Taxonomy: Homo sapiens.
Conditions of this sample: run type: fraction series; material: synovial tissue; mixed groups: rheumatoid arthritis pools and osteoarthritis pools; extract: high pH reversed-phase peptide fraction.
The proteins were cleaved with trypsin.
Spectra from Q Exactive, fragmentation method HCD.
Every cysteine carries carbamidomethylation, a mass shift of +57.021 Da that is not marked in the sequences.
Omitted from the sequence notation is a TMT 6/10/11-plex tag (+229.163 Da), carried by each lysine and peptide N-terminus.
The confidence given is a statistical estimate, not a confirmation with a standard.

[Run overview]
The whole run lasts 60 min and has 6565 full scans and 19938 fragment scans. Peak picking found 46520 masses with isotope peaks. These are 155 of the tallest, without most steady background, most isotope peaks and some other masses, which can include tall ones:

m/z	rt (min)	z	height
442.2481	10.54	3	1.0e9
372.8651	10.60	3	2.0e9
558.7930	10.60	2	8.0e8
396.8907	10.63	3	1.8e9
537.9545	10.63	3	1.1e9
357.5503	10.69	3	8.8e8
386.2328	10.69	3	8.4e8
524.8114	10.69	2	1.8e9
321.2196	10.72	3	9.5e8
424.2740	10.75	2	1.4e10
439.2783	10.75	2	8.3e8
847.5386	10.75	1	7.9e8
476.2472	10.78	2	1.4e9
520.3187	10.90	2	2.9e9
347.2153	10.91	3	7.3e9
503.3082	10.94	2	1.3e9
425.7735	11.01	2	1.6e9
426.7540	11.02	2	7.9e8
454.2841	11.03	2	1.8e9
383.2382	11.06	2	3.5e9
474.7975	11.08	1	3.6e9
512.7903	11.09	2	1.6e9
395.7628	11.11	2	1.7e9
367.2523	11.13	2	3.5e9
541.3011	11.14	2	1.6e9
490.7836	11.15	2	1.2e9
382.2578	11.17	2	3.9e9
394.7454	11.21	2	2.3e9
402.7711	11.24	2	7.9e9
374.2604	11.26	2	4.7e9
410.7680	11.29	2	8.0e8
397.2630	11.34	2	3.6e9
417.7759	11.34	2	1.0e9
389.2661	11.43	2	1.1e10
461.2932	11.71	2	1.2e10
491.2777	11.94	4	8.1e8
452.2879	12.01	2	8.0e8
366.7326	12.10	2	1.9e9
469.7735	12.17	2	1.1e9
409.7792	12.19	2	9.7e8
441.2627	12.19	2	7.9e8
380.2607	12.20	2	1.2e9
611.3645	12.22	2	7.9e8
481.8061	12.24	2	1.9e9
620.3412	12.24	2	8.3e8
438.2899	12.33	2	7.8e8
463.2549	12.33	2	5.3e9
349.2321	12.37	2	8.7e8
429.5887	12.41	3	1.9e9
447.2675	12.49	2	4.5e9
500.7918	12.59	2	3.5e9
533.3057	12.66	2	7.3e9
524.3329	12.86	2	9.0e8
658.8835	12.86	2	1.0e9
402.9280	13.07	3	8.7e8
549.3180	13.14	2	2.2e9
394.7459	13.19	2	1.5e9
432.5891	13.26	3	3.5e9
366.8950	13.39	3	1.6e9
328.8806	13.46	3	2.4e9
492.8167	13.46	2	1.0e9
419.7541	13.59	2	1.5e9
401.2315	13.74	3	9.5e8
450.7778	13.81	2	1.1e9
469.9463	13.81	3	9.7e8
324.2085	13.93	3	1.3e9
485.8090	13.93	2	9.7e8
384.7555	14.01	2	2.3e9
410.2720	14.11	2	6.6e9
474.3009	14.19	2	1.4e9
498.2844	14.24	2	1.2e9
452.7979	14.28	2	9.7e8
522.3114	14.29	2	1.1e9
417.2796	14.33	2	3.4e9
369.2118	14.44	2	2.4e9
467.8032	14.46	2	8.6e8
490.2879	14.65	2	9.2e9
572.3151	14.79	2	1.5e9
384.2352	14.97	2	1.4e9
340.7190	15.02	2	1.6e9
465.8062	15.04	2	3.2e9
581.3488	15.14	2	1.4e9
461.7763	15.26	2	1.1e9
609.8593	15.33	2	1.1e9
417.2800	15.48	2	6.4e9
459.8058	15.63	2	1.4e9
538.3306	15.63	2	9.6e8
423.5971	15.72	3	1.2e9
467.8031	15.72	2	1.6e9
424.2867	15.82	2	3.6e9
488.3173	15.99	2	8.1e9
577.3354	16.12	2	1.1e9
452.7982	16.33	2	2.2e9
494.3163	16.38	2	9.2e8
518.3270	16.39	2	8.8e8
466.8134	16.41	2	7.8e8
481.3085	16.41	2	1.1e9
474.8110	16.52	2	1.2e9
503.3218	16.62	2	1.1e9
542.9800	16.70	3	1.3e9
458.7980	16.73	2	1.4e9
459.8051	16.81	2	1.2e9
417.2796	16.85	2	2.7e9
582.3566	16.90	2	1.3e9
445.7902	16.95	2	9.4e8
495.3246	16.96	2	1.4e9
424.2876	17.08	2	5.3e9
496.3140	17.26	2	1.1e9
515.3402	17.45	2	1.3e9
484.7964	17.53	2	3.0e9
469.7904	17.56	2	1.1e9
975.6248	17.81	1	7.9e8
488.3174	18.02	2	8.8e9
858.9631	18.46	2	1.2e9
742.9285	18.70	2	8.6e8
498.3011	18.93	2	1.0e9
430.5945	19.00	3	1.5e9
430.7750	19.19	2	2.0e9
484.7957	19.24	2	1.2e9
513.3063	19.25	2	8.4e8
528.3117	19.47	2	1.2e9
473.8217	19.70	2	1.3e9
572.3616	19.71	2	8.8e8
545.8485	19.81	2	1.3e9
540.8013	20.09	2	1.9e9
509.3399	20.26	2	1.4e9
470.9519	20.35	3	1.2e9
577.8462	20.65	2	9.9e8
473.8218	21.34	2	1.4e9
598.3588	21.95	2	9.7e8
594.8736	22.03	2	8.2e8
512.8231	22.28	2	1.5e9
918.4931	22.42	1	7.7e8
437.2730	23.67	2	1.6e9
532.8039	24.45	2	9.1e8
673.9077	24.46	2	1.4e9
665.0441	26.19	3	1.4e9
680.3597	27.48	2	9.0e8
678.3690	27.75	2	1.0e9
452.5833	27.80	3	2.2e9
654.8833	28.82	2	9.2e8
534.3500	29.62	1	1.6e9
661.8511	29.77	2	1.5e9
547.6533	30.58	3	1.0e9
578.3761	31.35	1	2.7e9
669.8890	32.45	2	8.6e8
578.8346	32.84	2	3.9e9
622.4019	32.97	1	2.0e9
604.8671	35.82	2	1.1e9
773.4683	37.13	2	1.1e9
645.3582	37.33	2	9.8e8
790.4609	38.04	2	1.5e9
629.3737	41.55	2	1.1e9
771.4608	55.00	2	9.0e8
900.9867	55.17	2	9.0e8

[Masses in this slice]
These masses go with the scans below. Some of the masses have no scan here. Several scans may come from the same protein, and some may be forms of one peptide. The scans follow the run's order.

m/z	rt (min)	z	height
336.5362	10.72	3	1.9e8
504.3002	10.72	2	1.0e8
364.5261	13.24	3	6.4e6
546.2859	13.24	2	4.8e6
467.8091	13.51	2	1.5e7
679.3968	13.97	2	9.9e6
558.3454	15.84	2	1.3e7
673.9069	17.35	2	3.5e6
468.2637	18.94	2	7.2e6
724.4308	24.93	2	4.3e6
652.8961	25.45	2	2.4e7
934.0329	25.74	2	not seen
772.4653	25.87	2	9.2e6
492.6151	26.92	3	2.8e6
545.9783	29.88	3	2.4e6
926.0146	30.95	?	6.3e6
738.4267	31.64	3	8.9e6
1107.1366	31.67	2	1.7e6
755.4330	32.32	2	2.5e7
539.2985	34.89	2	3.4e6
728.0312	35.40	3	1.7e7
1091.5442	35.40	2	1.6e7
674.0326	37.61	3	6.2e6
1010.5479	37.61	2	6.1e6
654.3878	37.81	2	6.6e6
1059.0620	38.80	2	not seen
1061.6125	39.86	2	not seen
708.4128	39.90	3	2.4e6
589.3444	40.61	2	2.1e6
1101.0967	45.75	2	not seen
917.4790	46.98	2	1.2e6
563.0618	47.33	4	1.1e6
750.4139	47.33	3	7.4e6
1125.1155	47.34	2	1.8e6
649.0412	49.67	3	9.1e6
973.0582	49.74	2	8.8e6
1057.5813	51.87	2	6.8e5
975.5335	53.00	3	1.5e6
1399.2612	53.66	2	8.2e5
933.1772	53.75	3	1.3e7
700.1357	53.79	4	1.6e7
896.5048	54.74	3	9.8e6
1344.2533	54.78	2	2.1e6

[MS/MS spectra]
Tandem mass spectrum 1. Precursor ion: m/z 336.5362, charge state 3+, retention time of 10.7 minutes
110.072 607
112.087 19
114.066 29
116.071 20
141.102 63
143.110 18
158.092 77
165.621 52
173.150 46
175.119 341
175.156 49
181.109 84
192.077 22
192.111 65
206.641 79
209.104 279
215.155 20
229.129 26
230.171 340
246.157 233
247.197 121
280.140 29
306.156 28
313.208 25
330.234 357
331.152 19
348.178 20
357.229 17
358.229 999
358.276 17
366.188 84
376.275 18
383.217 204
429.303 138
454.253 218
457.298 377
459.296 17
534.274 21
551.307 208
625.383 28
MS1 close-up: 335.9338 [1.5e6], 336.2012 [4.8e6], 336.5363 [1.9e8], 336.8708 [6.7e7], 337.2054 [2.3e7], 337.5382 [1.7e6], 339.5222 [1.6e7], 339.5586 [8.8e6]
Best candidate: QVPAHAR
Confidence in the match: very high
Close rivals: nothing close
From: Complement factor B (CFB, P00751)
Annotated peaks: imm. H = 110.072; imm. R-NH3 = 112.087; y1-NH3 = 158.092; y1 = 175.119; internal AH-CO = 181.109; y3++ = 192.111; internal AH = 209.104; y2-NH3 = 229.129; intact tag = 230.171; y2 = 246.157; internal AHA = 280.140; internal PAH = 306.156; a1 = 330.234; b1 = 358.229; y3-NH3 = 366.188; y3 = 383.217; a2 = 429.303; y4 = 454.253; b2 = 457.298; y5-NH3 = 534.274; y5 = 551.307; b4 = 625.383

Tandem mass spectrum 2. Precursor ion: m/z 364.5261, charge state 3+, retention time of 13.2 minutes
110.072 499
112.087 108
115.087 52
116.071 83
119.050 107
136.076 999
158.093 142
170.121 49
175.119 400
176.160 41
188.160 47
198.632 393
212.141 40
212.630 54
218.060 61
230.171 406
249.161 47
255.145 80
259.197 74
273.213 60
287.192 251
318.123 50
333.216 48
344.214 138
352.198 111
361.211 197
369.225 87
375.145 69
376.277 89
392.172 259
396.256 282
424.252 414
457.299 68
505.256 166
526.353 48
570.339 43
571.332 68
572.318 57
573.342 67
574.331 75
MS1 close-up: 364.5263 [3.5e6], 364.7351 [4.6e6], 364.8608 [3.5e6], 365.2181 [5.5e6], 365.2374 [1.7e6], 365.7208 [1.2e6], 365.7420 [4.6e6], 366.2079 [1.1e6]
Best candidate: GHYIGCR
Confidence in the match: very high
Close rivals: nothing close
From: Nebulin (NEB, P20929)
Annotated peaks: imm. H = 110.072; imm. R-NH3 = 112.087; imm. Y = 136.076; y1-NH3 = 158.093; y1 = 175.119; b2++ = 212.630; internal GC = 218.060; intact tag = 230.171; a1 = 259.197; b1 = 287.192; y2-NH3 = 318.123; y3-NH3 = 375.145; y3 = 392.172; a2 = 396.256; b2 = 424.252; y4 = 505.256

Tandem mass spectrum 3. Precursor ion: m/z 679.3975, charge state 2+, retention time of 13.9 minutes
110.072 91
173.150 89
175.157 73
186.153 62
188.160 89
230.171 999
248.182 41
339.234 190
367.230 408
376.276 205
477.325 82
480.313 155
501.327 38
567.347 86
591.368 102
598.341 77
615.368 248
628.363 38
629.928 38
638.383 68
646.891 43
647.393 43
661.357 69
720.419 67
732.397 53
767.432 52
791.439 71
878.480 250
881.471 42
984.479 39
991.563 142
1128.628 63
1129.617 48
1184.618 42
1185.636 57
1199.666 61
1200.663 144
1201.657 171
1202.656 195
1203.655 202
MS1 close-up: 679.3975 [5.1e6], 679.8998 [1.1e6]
Best candidate: HISAENTK
Confidence in the match: very high
Close rivals: nothing close
From: Endothelial protein C receptor (PROCR, Q9UNN8)
Annotated peaks: imm. H = 110.072; intact tag = 230.171; a1 = 339.234; b1 = 367.230; y1 = 376.276; y2 = 477.325; b2 = 480.313; b3 = 567.347; y3 = 591.368; b4 = 638.383; b5 = 767.432; y5 = 791.439; y6 = 878.480; b6 = 881.471; y7 = 991.563

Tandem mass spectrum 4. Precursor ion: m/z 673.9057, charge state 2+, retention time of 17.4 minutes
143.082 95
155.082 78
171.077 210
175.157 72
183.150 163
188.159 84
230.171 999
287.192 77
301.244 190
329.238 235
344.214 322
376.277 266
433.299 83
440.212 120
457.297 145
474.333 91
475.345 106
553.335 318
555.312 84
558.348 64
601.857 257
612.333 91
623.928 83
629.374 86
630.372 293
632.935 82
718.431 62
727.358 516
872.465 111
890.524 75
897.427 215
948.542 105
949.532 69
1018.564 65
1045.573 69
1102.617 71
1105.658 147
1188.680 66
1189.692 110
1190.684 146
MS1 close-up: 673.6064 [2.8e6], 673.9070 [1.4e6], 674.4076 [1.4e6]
Best candidate: VQTANEVK
Confidence in the match: very high
Close rivals: nothing close
From: Kinesin-1 heavy chain (KIF5B, P33176)
Annotated peaks: intact tag = 230.171; a1 = 301.244; b1 = 329.238; y1 = 376.277; b2 = 457.297; y2 = 475.345; b3 = 558.348; b4 = 629.374; y4 = 718.431; b6 = 872.465; y6 = 890.524; y7 = 1018.564

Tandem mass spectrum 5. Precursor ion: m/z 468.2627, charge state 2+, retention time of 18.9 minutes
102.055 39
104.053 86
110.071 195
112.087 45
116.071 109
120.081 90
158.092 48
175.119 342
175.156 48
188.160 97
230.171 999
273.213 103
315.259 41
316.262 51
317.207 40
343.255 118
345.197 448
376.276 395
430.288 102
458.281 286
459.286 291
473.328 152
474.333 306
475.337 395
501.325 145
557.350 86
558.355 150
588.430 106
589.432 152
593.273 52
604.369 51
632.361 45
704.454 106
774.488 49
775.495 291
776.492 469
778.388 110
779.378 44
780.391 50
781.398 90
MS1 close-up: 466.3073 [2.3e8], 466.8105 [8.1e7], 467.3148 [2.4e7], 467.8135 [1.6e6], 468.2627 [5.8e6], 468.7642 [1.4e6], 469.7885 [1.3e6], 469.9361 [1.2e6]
Best candidate: unknown

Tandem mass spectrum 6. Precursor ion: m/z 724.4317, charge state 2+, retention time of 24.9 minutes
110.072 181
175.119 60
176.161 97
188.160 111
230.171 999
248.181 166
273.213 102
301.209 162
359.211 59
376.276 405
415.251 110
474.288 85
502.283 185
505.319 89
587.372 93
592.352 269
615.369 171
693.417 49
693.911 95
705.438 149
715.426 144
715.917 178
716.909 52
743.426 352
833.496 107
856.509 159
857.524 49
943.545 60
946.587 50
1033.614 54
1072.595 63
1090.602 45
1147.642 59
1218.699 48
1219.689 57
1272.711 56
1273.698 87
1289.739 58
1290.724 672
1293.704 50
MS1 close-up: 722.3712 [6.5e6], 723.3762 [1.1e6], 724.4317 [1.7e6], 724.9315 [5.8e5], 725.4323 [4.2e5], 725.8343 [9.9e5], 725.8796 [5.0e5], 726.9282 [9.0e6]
Best candidate: ANSLQISEK
Confidence in the match: very high
Close rivals: nothing close
From: Nebulin (NEB, P20929)
Annotated peaks: intact tag = 230.171; a1 = 273.213; b1 = 301.209; y1 = 376.276; b2 = 415.251; a3 = 474.288; b3 = 502.283; y2 = 505.319; a4 = 587.372; y3 = 592.352; b4 = 615.369; y4 = 705.438; p-H2O++ = 715.426; p-NH3++ = 715.917; b5 = 743.426; y5 = 833.496; b6 = 856.509; b7 = 943.545; y6 = 946.587; y7 = 1033.614; b8 = 1072.595

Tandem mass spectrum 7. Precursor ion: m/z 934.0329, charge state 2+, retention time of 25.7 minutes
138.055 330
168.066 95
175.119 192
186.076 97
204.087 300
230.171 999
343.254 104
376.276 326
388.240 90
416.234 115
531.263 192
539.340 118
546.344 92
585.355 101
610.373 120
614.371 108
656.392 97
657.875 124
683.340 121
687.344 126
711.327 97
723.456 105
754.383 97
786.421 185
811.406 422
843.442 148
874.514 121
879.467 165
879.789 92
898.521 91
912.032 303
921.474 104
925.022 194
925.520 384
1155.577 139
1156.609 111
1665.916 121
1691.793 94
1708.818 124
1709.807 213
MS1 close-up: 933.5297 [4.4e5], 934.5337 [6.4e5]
Best candidate: INQAQ(+0.98)RSDIAYK with an M+1 precursor
Confidence in the match: moderate
Close rivals: INQAQRSDIAYK with an M+2 precursor - very low
Either deamidation, or the instrument picked a heavier isotope.
From: Nebulin (NEB, P20929)
Annotated peaks for the first candidate: intact tag = 230.171; b1 = 343.254; y1 = 376.276; y2 = 539.340; b3 = 585.355; y3 = 610.373; b4 = 656.392; y4 = 723.456; p-NH3++ = 925.022; y6 = 925.520

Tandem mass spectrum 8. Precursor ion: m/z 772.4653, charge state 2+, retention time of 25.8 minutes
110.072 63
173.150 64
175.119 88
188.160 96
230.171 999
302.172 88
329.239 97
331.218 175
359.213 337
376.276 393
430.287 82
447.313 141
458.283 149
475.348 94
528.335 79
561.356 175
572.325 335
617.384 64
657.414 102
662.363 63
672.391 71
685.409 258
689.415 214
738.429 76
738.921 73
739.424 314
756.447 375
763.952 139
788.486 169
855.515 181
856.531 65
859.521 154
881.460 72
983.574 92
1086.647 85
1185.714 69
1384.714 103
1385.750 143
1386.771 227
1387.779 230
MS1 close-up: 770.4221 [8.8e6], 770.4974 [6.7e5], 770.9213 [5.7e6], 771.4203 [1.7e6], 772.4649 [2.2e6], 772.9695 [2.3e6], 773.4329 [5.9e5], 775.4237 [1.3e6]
Best candidate: EVNLAVQNAK
Confidence in the match: very high
Close rivals: nothing close
From: 4-trimethylaminobutyraldehyde dehydrogenase (ALDH9A1, P49189)
Annotated peaks: intact tag = 230.171; a1 = 331.218; b1 = 359.213; y1 = 376.276; a2 = 430.287; y2 = 447.313; b2 = 458.283; y3 = 561.356; b3 = 572.325; a4 = 657.414; y4-NH3 = 672.391; b4 = 685.409; y4 = 689.415; b5-H2O = 738.429; b5-NH3 = 739.424; b5 = 756.447; p-NH3++ = 763.952; y5 = 788.486; b6 = 855.515; y6 = 859.521; b7 = 983.574; y8 = 1086.647; y9 = 1185.714

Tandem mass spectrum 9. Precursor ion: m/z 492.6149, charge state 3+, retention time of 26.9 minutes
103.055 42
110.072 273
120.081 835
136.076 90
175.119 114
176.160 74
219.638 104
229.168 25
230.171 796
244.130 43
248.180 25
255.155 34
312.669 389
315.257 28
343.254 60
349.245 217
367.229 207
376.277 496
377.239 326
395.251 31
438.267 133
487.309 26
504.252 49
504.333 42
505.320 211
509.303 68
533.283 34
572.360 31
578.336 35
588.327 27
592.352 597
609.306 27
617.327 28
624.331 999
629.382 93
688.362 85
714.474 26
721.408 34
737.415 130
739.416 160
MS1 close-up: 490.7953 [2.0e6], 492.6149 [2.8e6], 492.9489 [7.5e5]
Best candidate: HAADIFSEK
Confidence in the match: very high
Close rivals: nothing close
From: Nebulin (NEB, P20929)
Annotated peaks: imm. H = 110.072; imm. F = 120.081; b2++ = 219.638; intact tag = 230.171; b3++ = 255.155; b4++ = 312.669; b1 = 367.229; y1 = 376.277; b2 = 438.267; y2-H2O = 487.309; y2 = 505.320; b3 = 509.303; y3 = 592.352; b4 = 624.331; y4-H2O = 721.408; b5 = 737.415; y4 = 739.416

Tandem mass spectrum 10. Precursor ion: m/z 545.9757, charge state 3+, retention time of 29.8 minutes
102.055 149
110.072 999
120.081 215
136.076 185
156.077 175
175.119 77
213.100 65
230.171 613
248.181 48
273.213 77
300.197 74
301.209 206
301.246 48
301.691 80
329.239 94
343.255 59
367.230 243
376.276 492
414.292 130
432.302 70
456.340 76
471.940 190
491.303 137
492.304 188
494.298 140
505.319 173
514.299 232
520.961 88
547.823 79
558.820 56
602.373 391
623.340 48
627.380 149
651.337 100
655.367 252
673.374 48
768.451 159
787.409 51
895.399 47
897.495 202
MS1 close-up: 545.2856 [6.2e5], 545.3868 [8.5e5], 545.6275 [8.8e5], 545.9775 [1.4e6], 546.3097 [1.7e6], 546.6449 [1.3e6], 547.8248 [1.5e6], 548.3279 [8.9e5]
Best candidate: VYYLEHPEK
Confidence in the match: very high
Close rivals: nothing close
From: Hyaluronan and proteoglycan link protein 3 (HAPLN3, Q96S86)
Annotated peaks: imm. E = 102.055; imm. H = 110.072; imm. Y = 136.076; intact tag = 230.171; a1 = 301.246; y3++ = 301.691; b1 = 329.239; y1 = 376.276; b2 = 492.304; y2 = 505.319; y3 = 602.373; b3 = 655.367; b4 = 768.451; b5 = 897.495

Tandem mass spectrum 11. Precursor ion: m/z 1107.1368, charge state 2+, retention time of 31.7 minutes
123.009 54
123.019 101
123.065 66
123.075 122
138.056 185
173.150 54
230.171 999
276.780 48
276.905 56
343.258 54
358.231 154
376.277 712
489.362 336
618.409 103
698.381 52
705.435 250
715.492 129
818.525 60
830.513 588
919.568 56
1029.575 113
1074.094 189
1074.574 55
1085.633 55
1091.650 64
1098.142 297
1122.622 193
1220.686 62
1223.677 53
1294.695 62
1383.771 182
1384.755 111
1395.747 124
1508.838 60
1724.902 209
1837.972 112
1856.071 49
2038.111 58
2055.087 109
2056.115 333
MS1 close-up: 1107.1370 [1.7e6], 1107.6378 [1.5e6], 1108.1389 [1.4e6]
Best candidate: QKDYETATLSEIK
Confidence in the match: very high
Close rivals: nothing close
From: Alpha-actinin-1 (ACTN1, P12814)
Annotated peaks: intact tag = 230.171; b1 = 358.231; y1 = 376.277; y2 = 489.362; y3 = 618.409; b8++ = 698.381; y4 = 705.435; b2 = 715.492; y5 = 818.525; b3 = 830.513; y6 = 919.568; y8 = 1091.650; p-H2O++ = 1098.142; b5 = 1122.622; y9 = 1220.686; b6 = 1223.677; b7 = 1294.695; y10 = 1383.771; b8 = 1395.747; b9 = 1508.838; b11 = 1724.902; b12 = 1837.972; y12 = 1856.071

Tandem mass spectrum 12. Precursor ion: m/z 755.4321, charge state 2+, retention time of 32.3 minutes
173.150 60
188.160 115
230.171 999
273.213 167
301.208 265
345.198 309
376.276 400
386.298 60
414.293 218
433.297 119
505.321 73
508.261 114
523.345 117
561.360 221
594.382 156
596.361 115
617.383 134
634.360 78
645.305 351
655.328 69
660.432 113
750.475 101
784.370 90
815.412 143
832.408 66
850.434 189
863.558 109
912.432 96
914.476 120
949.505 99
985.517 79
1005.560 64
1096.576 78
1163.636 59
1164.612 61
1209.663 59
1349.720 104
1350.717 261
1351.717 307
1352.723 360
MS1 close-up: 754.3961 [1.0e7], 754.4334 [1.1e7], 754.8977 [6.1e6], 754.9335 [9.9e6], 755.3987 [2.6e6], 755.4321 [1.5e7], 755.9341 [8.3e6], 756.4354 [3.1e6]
Best candidate: ALFVSEEEK
Confidence in the match: very high
Close rivals: nothing close
From: Complement factor B (CFB, P00751)
Annotated peaks: intact tag = 230.171; a1 = 273.213; b1 = 301.208; y1 = 376.276; a2 = 386.298; b2 = 414.293; y2 = 505.321; b3 = 561.360; y3 = 634.360; b4 = 660.432; y5 = 850.434; y6 = 949.505; b7 = 1005.560; y7 = 1096.576; y8 = 1209.663

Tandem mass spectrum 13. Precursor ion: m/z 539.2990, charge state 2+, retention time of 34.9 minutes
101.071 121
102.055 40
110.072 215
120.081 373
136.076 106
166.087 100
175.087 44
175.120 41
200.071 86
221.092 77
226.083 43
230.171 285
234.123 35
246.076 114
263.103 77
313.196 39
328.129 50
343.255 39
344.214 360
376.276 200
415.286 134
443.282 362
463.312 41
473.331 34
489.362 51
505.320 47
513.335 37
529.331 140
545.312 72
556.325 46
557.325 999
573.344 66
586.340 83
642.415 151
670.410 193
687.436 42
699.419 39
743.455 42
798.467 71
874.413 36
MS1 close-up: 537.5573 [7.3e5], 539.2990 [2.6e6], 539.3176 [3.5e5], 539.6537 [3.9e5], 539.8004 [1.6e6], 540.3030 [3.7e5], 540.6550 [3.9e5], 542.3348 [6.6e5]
Best candidate: NVNIQNF
Confidence in the match: very high
Close rivals: nothing close
From: Alpha-actinin-1 (ACTN1, P12814) (or a close relative)
Annotated peaks: imm. Q = 101.071; imm. F = 120.081; y1 = 166.087; intact tag = 230.171; y2-NH3 = 263.103; b1 = 344.214; a2 = 415.286; b2 = 443.282; a3 = 529.331; b3 = 557.325; a4 = 642.415; b4 = 670.410; b5 = 798.467

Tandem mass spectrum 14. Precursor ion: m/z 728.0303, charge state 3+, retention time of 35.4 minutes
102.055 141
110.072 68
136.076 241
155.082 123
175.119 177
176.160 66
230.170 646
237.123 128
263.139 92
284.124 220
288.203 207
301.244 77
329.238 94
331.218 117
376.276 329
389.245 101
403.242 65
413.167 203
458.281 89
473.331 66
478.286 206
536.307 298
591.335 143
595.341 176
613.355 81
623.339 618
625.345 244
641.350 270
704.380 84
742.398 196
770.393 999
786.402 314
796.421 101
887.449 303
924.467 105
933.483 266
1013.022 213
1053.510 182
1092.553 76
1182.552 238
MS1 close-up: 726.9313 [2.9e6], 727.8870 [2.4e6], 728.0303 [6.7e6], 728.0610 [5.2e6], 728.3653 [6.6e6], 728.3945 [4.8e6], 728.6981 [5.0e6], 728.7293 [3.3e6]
Best candidate: TFYEPGEEITYSCK
Confidence in the match: very high
Close rivals: nothing close
From: Beta-2-glycoprotein 1 (APOH, P02749)
Annotated peaks: imm. E = 102.055; imm. Y = 136.076; internal PG = 155.082; intact tag = 230.170; internal EPG = 284.124; b1 = 331.218; y1 = 376.276; internal EPGE = 413.167; b2 = 478.286; y2 = 536.307; a3 = 613.355; y3 = 623.339; b3 = 641.350; a4 = 742.398; b4 = 770.393; y4 = 786.402; y5 = 887.449; b6 = 924.467; b7 = 1053.510; b8 = 1182.552

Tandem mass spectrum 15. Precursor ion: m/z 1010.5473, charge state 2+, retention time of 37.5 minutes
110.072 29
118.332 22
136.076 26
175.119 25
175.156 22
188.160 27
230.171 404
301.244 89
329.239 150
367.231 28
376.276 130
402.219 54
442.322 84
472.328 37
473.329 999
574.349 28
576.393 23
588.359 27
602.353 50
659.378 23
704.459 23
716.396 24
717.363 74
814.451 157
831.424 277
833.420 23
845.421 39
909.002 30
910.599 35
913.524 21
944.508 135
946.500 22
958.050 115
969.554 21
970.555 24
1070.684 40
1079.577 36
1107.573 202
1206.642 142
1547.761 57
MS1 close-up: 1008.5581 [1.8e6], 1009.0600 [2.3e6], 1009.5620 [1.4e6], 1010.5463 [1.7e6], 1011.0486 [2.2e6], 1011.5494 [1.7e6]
Best candidate: VLCGGDIYVPEDPK
Confidence in the match: very high
Close rivals: nothing close
From: 4-trimethylaminobutyraldehyde dehydrogenase (ALDH9A1, P49189)
Annotated peaks: imm. Y = 136.076; intact tag = 230.171; a1 = 301.244; b1 = 329.239; y1 = 376.276; b2 = 442.322; y2 = 473.329; y3 = 588.359; b3 = 602.353; b4 = 659.378; b5 = 716.396; y5 = 814.451; b6 = 831.424; y6 = 913.524; b7 = 944.508; a8 = 1079.577; b8 = 1107.573; b9 = 1206.642; b12 = 1547.761

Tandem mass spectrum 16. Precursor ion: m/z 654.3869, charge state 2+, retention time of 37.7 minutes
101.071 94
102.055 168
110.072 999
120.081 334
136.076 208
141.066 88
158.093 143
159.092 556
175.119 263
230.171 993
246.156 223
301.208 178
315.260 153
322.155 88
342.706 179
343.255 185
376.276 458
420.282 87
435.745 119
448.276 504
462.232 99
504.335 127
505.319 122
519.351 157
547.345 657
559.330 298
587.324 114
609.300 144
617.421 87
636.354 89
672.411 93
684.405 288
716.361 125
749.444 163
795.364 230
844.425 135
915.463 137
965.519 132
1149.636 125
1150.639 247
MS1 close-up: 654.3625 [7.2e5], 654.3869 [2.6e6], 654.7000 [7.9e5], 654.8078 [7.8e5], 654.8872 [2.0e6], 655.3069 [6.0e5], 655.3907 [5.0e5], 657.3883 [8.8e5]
Best candidate: LSEIMEK
Confidence in the match: low
Close rivals: ITDLMEK - very low
Different peptides fit this precursor.
From: Adenylate kinase isoenzyme 1 (AK1, P00568), if the peptide is right
Annotated peaks for the first candidate: imm. E = 102.055; intact tag = 230.171; a1 = 315.260; b1 = 343.255; y1 = 376.276; y2 = 505.319; b3 = 559.330; y3 = 636.354; b4 = 672.411; y4 = 749.444; y6 = 965.519

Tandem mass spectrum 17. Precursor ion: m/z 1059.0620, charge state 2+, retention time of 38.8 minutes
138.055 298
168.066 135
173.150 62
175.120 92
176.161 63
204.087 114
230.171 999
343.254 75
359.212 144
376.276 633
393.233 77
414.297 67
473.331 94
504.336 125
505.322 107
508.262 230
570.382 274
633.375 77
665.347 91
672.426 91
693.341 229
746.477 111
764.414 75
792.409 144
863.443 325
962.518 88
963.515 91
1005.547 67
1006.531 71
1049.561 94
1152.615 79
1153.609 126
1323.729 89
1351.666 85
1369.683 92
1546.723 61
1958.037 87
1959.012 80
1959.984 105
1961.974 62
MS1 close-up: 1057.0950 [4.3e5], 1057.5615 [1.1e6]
Best candidate: EFLEDTCVQYVQK
Confidence in the match: high
Close rivals: nothing close
From: Endothelial protein C receptor (PROCR, Q9UNN8)
Annotated peaks: intact tag = 230.171; b1 = 359.212; y1 = 376.276; y2 = 504.336; b5 = 863.443; y7 = 1153.609; b9 = 1351.666; y9 = 1369.683

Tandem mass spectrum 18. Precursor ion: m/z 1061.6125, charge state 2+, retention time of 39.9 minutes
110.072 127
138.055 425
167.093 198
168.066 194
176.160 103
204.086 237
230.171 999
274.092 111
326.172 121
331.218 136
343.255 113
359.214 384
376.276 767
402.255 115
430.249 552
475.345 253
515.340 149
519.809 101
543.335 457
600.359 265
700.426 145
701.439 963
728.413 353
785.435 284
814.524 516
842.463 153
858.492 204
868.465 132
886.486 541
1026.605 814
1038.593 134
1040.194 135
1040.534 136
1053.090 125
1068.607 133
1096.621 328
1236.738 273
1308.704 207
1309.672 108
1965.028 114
Best candidate: EAIGQGTPIPDLPEVK
Confidence in the match: very high
Close rivals: nothing close
From: Nebulin (NEB, P20929)
Annotated peaks: intact tag = 230.171; internal IPD = 326.172; a1 = 331.218; b1 = 359.214; y1 = 376.276; a2 = 402.255; b2 = 430.249; y2 = 475.345; a3 = 515.340; b3 = 543.335; b4 = 600.359; y4 = 701.439; b5 = 728.413; b6 = 785.435; y5 = 814.524; a7 = 858.492; b7-H2O = 868.465; b7 = 886.486; y7 = 1026.605; p-NH3++ = 1053.090; b9 = 1096.621; y9 = 1236.738; b11 = 1308.704

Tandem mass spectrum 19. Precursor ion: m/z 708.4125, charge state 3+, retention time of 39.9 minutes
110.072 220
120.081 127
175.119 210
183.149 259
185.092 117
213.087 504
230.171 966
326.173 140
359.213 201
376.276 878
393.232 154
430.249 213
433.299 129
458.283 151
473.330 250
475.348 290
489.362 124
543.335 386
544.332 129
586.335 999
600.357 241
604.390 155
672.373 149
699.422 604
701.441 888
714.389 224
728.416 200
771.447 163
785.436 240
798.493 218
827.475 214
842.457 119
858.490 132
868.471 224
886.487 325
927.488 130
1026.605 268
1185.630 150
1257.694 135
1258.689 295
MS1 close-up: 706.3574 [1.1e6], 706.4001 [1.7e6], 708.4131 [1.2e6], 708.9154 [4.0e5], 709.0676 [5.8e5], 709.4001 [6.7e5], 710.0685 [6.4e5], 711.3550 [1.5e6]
Best candidate: EAIGQGTPIPDLPEVK with an M+1 precursor
Confidence in the match: very high
Close rivals: nothing close
From: Nebulin (NEB, P20929)
Annotated peaks: intact tag = 230.171; internal IPD = 326.173; b1 = 359.213; y1 = 376.276; b2 = 430.249; y2 = 475.348; b3 = 543.335; b4 = 600.357; y3 = 604.390; y4 = 701.441; b5 = 728.416; b6 = 785.436; a7 = 858.490; b7-H2O = 868.471; b7 = 886.487; y7 = 1026.605

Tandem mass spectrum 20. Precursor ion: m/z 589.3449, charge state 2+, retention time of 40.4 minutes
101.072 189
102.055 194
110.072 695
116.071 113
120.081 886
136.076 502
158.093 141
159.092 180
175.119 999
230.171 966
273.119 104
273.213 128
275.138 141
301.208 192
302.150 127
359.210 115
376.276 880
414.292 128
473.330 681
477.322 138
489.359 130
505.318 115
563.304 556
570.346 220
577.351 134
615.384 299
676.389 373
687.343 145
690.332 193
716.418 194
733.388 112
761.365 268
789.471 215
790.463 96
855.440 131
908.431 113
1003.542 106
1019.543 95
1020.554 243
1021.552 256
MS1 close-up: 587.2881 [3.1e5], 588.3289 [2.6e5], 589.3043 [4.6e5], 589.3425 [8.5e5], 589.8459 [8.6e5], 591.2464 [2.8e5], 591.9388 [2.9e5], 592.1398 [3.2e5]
Best candidate: AFDLIVDR
Confidence in the match: very high
Close rivals: nothing close
From: NADH dehydrogenase [ubiquinone] 1 beta subcomplex subunit 10 (NDUFB10, O96000)
Annotated peaks: imm. F = 120.081; y1-NH3 = 158.093; y1 = 175.119; intact tag = 230.171; y2-NH3 = 273.119; a1 = 273.213; b1 = 301.208; b3 = 563.304; y5 = 615.384; b4 = 676.389; b5 = 789.471

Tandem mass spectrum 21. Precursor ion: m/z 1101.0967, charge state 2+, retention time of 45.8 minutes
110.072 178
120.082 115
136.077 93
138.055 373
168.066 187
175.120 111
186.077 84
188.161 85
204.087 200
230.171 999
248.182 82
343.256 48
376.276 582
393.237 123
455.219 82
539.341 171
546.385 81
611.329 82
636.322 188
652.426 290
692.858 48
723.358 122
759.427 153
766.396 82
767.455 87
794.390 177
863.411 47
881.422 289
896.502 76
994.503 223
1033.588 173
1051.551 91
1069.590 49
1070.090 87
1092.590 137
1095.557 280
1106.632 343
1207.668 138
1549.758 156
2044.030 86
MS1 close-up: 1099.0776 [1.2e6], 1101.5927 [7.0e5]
Best candidate: YGGESASITPLEDLYK
Confidence in the match: very high
Close rivals: nothing close
From: Rab GDP dissociation inhibitor beta (GDI2, P50395)
Annotated peaks: imm. Y = 136.077; intact tag = 230.171; y1 = 376.276; b1 = 393.237; internal PLED = 455.219; y2 = 539.341; b4 = 636.322; y3 = 652.426; b5 = 723.358; a6 = 766.396; y4 = 767.455; b6 = 794.390; b7-H2O = 863.411; b7 = 881.422; y5 = 896.502; b8 = 994.503; p-NH3++ = 1092.590; b9 = 1095.557; y7 = 1106.632; y8 = 1207.668; b13 = 1549.758

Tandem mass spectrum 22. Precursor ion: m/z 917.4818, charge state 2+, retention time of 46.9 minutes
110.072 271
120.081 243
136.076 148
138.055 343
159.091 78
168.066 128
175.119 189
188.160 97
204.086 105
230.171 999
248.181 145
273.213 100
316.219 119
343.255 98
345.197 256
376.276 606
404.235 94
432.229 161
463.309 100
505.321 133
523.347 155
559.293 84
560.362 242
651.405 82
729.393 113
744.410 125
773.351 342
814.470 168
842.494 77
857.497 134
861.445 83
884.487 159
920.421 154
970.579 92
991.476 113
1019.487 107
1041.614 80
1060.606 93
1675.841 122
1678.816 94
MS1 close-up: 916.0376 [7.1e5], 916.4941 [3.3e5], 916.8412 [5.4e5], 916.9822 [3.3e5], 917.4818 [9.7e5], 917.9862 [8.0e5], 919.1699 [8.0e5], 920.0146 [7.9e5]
Best candidate: DSPEDFVYQFK with an M+1 precursor
Confidence in the match: very high
Close rivals: nothing close
From: HLA class II histocompatibility antigen, DQ beta 1 chain (HLA-DQB1, P01920)
Annotated peaks: imm. F = 120.081; imm. Y = 136.076; intact tag = 230.171; b1 = 345.197; y1 = 376.276; a2 = 404.235; b2 = 432.229; y2 = 523.347; y3 = 651.405; b5 = 773.351; y4 = 814.470; b6 = 920.421; b7 = 1019.487; y6 = 1060.606

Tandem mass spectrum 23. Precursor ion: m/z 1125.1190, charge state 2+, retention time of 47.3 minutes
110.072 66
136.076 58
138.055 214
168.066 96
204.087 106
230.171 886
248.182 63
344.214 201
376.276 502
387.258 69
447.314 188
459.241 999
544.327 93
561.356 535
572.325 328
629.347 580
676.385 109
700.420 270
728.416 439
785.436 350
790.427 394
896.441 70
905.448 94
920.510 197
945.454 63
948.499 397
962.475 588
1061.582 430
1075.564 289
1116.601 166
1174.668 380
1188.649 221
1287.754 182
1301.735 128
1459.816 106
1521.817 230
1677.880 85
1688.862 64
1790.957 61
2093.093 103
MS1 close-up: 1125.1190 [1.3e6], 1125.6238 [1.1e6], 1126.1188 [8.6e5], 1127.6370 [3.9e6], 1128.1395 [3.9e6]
Best candidate: NDLGVGYLLIGDNDNAK
Confidence in the match: very high
Close rivals: nothing close
From: Aspartyl/asparaginyl beta-hydroxylase (ASPH, Q12797)
Annotated peaks: imm. Y = 136.076; intact tag = 230.171; b1 = 344.214; y1 = 376.276; y2 = 447.314; b2 = 459.241; a3 = 544.327; y3 = 561.356; b3 = 572.325; b4 = 629.347; y4 = 676.385; a5 = 700.420; b5 = 728.416; b6 = 785.436; y5 = 790.427; y6 = 905.448; a7 = 920.510; y7-NH3 = 945.454; b7 = 948.499; y7 = 962.475; b8 = 1061.582; y8 = 1075.564; p-NH3++ = 1116.601; b9 = 1174.668; y9 = 1188.649; b10 = 1287.754; y10 = 1301.735; y12 = 1521.817; b14 = 1688.862

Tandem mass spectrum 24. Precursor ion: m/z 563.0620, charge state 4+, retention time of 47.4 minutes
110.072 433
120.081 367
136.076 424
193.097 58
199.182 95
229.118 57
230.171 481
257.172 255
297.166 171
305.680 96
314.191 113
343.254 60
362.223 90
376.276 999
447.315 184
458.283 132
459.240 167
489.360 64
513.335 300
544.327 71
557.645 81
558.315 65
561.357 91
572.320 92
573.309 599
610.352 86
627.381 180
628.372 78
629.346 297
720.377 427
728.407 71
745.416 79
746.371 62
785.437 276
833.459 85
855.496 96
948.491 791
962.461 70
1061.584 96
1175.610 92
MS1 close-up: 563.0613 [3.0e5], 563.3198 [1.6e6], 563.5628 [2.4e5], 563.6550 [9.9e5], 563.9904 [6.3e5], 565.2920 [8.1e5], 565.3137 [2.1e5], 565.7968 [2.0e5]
The same neutral mass as scan 23, in a different charge state and at about the same time. The peaks in common include that scan's b3, b4, b6, b7, b8, y1, y2 and y3.
Best candidate: NDLGVGYLLIGDNDNAK
Confidence in the match: very high
Close rivals: nothing close
From: Aspartyl/asparaginyl beta-hydroxylase (ASPH, Q12797)
Annotated peaks: imm. Y = 136.076; internal DL = 229.118; intact tag = 230.171; y1 = 376.276; y2 = 447.315; b2 = 459.240; a3 = 544.327; y3 = 561.357; b3 = 572.320; b4 = 629.346; b6 = 785.437; b7 = 948.491; b8 = 1061.584
Probable second peptide in the scan: LDDFLDLNHK, charge 3, m/z 563.32; its peaks: b2 = 458.283; y2 = 513.335; b3 = 573.309; y3 = 627.381; b4 = 720.377; b5 = 833.459; b8 = 1175.610

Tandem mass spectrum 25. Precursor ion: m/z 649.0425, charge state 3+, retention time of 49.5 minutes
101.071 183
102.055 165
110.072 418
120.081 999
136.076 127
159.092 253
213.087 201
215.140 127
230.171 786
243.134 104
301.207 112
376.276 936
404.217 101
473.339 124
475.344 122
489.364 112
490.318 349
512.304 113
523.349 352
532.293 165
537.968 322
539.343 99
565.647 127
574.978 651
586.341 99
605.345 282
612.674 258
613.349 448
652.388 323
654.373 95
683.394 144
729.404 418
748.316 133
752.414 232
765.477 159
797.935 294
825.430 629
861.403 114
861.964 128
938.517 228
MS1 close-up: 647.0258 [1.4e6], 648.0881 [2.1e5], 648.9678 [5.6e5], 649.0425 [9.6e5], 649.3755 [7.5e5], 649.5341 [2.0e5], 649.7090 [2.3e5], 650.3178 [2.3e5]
Best candidate: APNTPDILEIEFK
Confidence in the match: very high
Close rivals: nothing close
From: Argininosuccinate synthase (ASS1, P00966)
Annotated peaks: imm. E = 102.055; imm. F = 120.081; intact tag = 230.171; b1 = 301.207; y1 = 376.276; b3 = 512.304; y2 = 523.349; b4 = 613.349; y3 = 652.388; y4 = 765.477; b6 = 825.430; b7 = 938.517

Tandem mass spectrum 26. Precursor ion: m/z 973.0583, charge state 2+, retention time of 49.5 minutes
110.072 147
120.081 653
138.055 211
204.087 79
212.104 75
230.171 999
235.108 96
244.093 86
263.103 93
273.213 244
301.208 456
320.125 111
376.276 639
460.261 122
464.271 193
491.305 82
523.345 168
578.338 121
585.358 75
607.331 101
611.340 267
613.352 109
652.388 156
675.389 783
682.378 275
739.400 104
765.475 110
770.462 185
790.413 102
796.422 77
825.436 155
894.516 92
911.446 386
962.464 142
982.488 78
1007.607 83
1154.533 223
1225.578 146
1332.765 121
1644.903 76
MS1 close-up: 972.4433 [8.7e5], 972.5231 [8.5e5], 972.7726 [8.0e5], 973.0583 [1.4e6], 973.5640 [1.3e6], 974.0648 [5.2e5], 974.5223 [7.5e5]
The same neutral mass as scan 25, at another charge and at about the same time. Recurring here: scan 25's b1, b4, b6, y1, y2, y3 and y4.
Best candidate: APNTPDILEIEFK
Confidence in the match: very high
Close rivals: nothing close
From: Argininosuccinate synthase (ASS1, P00966)
Annotated peaks: imm. F = 120.081; intact tag = 230.171; a1 = 273.213; b1 = 301.208; y1 = 376.276; y2 = 523.345; a4 = 585.358; b4 = 613.352; y3 = 652.388; y4 = 765.475; b6 = 825.436; y5 = 894.516; y6 = 1007.607; y9 = 1332.765; y12 = 1644.903

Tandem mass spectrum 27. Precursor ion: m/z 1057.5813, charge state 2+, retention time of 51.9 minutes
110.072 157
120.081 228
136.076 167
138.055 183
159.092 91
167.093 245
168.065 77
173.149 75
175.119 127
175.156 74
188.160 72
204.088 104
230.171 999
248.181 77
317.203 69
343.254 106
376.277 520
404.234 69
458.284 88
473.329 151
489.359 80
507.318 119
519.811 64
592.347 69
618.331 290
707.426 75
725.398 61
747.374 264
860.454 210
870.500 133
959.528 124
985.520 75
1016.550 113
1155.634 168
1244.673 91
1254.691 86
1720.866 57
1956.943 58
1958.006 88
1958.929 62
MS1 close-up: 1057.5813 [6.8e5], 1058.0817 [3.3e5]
Best candidate: SSVDELVGIDYSLMK
Confidence in the match: very high
Close rivals: nothing close
From: Phospholipid transfer protein (PLTP, P55058)
Annotated peaks: imm. Y = 136.076; intact tag = 230.171; b1 = 317.203; y1 = 376.277; b2 = 404.234; y2 = 507.318; b4 = 618.331; y4 = 707.426; b5 = 747.374; b6 = 860.454; y5 = 870.500; b7 = 959.528; y6 = 985.520; b8 = 1016.550; y8 = 1155.634; b10 = 1244.673; y9 = 1254.691; b14-H2O = 1720.866

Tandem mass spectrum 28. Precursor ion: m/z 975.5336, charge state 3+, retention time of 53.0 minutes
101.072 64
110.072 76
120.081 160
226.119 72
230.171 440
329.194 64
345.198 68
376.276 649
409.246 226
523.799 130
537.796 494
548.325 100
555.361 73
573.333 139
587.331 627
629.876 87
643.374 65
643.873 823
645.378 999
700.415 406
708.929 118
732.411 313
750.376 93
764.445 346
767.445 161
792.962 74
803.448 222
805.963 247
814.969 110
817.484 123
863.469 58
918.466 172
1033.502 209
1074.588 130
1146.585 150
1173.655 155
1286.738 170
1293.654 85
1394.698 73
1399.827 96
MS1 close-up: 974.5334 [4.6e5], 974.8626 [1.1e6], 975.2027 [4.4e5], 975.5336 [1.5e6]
Best candidate: unknown

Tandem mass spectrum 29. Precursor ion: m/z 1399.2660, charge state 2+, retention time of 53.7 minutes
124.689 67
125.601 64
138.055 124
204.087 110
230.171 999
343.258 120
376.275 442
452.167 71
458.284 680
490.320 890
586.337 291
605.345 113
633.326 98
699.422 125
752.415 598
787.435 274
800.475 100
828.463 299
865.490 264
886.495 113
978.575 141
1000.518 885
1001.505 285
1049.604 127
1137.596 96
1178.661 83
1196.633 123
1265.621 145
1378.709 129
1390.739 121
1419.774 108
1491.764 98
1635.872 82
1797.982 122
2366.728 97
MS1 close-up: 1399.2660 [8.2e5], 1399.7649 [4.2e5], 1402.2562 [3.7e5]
Best candidate: IDQLEGDHQLIQEALIFDNK
Confidence in the match: very high
Close rivals: nothing close
From: Alpha-actinin-1 (ACTN1, P12814)
Annotated peaks: intact tag = 230.171; b1 = 343.258; y1 = 376.275; b2 = 458.284; y2 = 490.320; b3 = 586.337; y3 = 605.345; b4 = 699.422; y4 = 752.415; a5 = 800.475; b5 = 828.463; y5 = 865.490; y6 = 978.575; b7 = 1000.518; y7 = 1049.604; b8 = 1137.596; y8 = 1178.661; b9 = 1265.621; b10 = 1378.709; p-NH3++ = 1390.739; y13 = 1797.982

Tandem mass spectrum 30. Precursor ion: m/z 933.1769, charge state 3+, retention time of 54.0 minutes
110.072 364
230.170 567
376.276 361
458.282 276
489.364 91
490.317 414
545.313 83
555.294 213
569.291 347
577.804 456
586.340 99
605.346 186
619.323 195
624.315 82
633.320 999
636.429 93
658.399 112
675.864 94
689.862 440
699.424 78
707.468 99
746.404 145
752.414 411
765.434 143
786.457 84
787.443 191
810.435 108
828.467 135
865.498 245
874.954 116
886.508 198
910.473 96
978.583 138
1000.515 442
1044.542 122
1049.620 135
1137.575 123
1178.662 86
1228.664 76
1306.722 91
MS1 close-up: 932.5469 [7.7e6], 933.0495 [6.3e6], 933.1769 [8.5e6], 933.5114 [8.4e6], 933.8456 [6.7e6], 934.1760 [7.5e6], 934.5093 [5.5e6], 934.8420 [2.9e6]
The same neutral mass as scan 29, in a different charge state and at about the same time. Shared peaks include that scan's y1, y2, y3, y4, y5, y6, y7 and y8.
Best candidate: IDQLEGDHQLIQEALIFDNK
Confidence in the match: very high
Close rivals: nothing close
From: Alpha-actinin-1 (ACTN1, P12814)
Annotated peaks: imm. H = 110.072; intact tag = 230.170; y1 = 376.276; b2 = 458.282; y2 = 490.317; b8++ = 569.291; b3 = 586.340; y3 = 605.346; b9-H2O++ = 624.315; b9++ = 633.320; b10++ = 689.862; b4 = 699.424; b11++ = 746.404; y4 = 752.414; b12++ = 810.435; b5 = 828.467; y5 = 865.498; b13++ = 874.954; b14++ = 910.473; y6 = 978.583; b7 = 1000.515; y7 = 1049.620; b8 = 1137.575; y8 = 1178.662; y9 = 1306.722

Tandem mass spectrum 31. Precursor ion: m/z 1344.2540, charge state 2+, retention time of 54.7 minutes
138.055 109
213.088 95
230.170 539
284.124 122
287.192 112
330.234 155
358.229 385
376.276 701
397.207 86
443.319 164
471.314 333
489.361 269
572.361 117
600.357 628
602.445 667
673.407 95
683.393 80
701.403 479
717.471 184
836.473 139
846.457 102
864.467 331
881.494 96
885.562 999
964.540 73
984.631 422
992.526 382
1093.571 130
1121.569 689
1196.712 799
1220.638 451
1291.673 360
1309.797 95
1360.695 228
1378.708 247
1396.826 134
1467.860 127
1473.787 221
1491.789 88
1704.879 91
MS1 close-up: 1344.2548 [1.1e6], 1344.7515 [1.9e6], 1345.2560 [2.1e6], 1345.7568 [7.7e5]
Best candidate: GAIETYQEVASLPDVPADLLK
Confidence in the match: very high
Close rivals: nothing close
From: Aspartyl/asparaginyl beta-hydroxylase (ASPH, Q12797)
Annotated peaks: internal PD = 213.088; intact tag = 230.170; internal PAD = 284.124; b1 = 287.192; a2 = 330.234; b2 = 358.229; y1 = 376.276; internal PADL = 397.207; a3 = 443.319; b3 = 471.314; y2 = 489.361; a4 = 572.361; b4 = 600.357; y3 = 602.445; a5 = 673.407; b5-H2O = 683.393; b5 = 701.403; y4 = 717.471; a6 = 836.473; b6-H2O = 846.457; b6 = 864.467; y6 = 885.562; y7 = 984.631; b7 = 992.526; a8 = 1093.571; b8 = 1121.569; y9 = 1196.712; b9 = 1220.638; b10 = 1291.673; y10 = 1309.797; b11-H2O = 1360.695; b11 = 1378.708; y11 = 1396.826; y12 = 1467.860; b12-H2O = 1473.787; b12 = 1491.789

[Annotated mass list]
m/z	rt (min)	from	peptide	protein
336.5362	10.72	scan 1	QVPAHAR	CFB
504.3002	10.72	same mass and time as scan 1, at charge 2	QVPAHAR	CFB
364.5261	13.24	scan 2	GHYIGCR	NEB
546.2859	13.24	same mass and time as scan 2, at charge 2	GHYIGCR	NEB
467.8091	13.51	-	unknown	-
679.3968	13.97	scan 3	HISAENTK	PROCR
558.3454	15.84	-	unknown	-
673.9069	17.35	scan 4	VQTANEVK	KIF5B
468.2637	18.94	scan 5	unknown	-
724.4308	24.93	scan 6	ANSLQISEK	NEB
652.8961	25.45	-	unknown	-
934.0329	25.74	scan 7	INQAQ(+0.98)RSDIAYK with an M+1 precursor (uncertain)	NEB
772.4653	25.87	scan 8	EVNLAVQNAK	ALDH9A1
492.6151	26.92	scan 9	HAADIFSEK	NEB
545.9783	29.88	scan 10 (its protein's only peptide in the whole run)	VYYLEHPEK	HAPLN3 (rests on one peptide)
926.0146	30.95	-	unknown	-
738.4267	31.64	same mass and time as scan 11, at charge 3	QKDYETATLSEIK	ACTN1
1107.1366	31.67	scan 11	QKDYETATLSEIK	ACTN1
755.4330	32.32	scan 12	ALFVSEEEK	CFB
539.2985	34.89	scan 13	NVNIQNF	ACTN1 (or a close relative)
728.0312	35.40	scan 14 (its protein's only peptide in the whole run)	TFYEPGEEITYSCK	APOH (rests on one peptide)
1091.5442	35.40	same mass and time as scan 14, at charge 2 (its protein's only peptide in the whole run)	TFYEPGEEITYSCK	APOH (rests on one peptide)
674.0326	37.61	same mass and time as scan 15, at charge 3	VLCGGDIYVPEDPK	ALDH9A1
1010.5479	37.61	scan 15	VLCGGDIYVPEDPK	ALDH9A1
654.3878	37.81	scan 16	LSEIMEK (uncertain)	AK1, if the peptide is right
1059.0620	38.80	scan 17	EFLEDTCVQYVQK	PROCR
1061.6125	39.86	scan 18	EAIGQGTPIPDLPEVK	NEB
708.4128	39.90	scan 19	EAIGQGTPIPDLPEVK with an M+1 precursor	NEB
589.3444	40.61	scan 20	AFDLIVDR	NDUFB10
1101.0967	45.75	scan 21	YGGESASITPLEDLYK	GDI2
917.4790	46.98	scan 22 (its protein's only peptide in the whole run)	DSPEDFVYQFK with an M+1 precursor	HLA-DQB1 (rests on one peptide)
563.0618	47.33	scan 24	NDLGVGYLLIGDNDNAK	ASPH
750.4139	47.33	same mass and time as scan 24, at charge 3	NDLGVGYLLIGDNDNAK	ASPH
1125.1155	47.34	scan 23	NDLGVGYLLIGDNDNAK	ASPH
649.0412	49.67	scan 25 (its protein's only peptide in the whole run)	APNTPDILEIEFK	ASS1 (rests on one peptide)
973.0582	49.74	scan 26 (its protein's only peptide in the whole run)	APNTPDILEIEFK	ASS1 (rests on one peptide)
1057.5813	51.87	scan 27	SSVDELVGIDYSLMK	PLTP
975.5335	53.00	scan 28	unknown	-
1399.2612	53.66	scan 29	IDQLEGDHQLIQEALIFDNK	ACTN1
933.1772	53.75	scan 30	IDQLEGDHQLIQEALIFDNK	ACTN1
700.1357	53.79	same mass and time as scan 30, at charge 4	IDQLEGDHQLIQEALIFDNK	ACTN1
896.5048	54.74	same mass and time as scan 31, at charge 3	GAIETYQEVASLPDVPADLLK	ASPH
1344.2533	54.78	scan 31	GAIETYQEVASLPDVPADLLK	ASPH

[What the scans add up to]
- Scans 1 and 12: 2 peptides of Complement factor B (CFB, P00751). These scans cover residues 630-638 and 733-739 of its 764 residues.
- Scans 2, 6, 7, 9, 18 and 19: 5 peptides of Nebulin (NEB, P20929). These scans cover residues 1007-1018, 4171-4179, 4504-4510, 5838-5846 and 7888-7903 of its 8525 residues.
- Scans 3 and 17: 2 peptides of Endothelial protein C receptor (PROCR, Q9UNN8). These scans cover residues 180-200 of its 238 residues.
- Scans 8 and 15: 2 peptides of 4-trimethylaminobutyraldehyde dehydrogenase (ALDH9A1, P49189). These scans cover residues 50-59 and 353-366 of its 494 residues.
- Scans 11, 13, 29 and 30: 3 peptides of Alpha-actinin-1 (ACTN1, P12814). These scans cover residues 163-169, 419-431 and 685-704 of its 892 residues. 1 of the peptides could also come from a close relative.
- Scans 23, 24 and 31: 2 peptides of Aspartyl/asparaginyl beta-hydroxylase (ASPH, Q12797). These scans cover residues 400-420 and 458-474 of its 758 residues.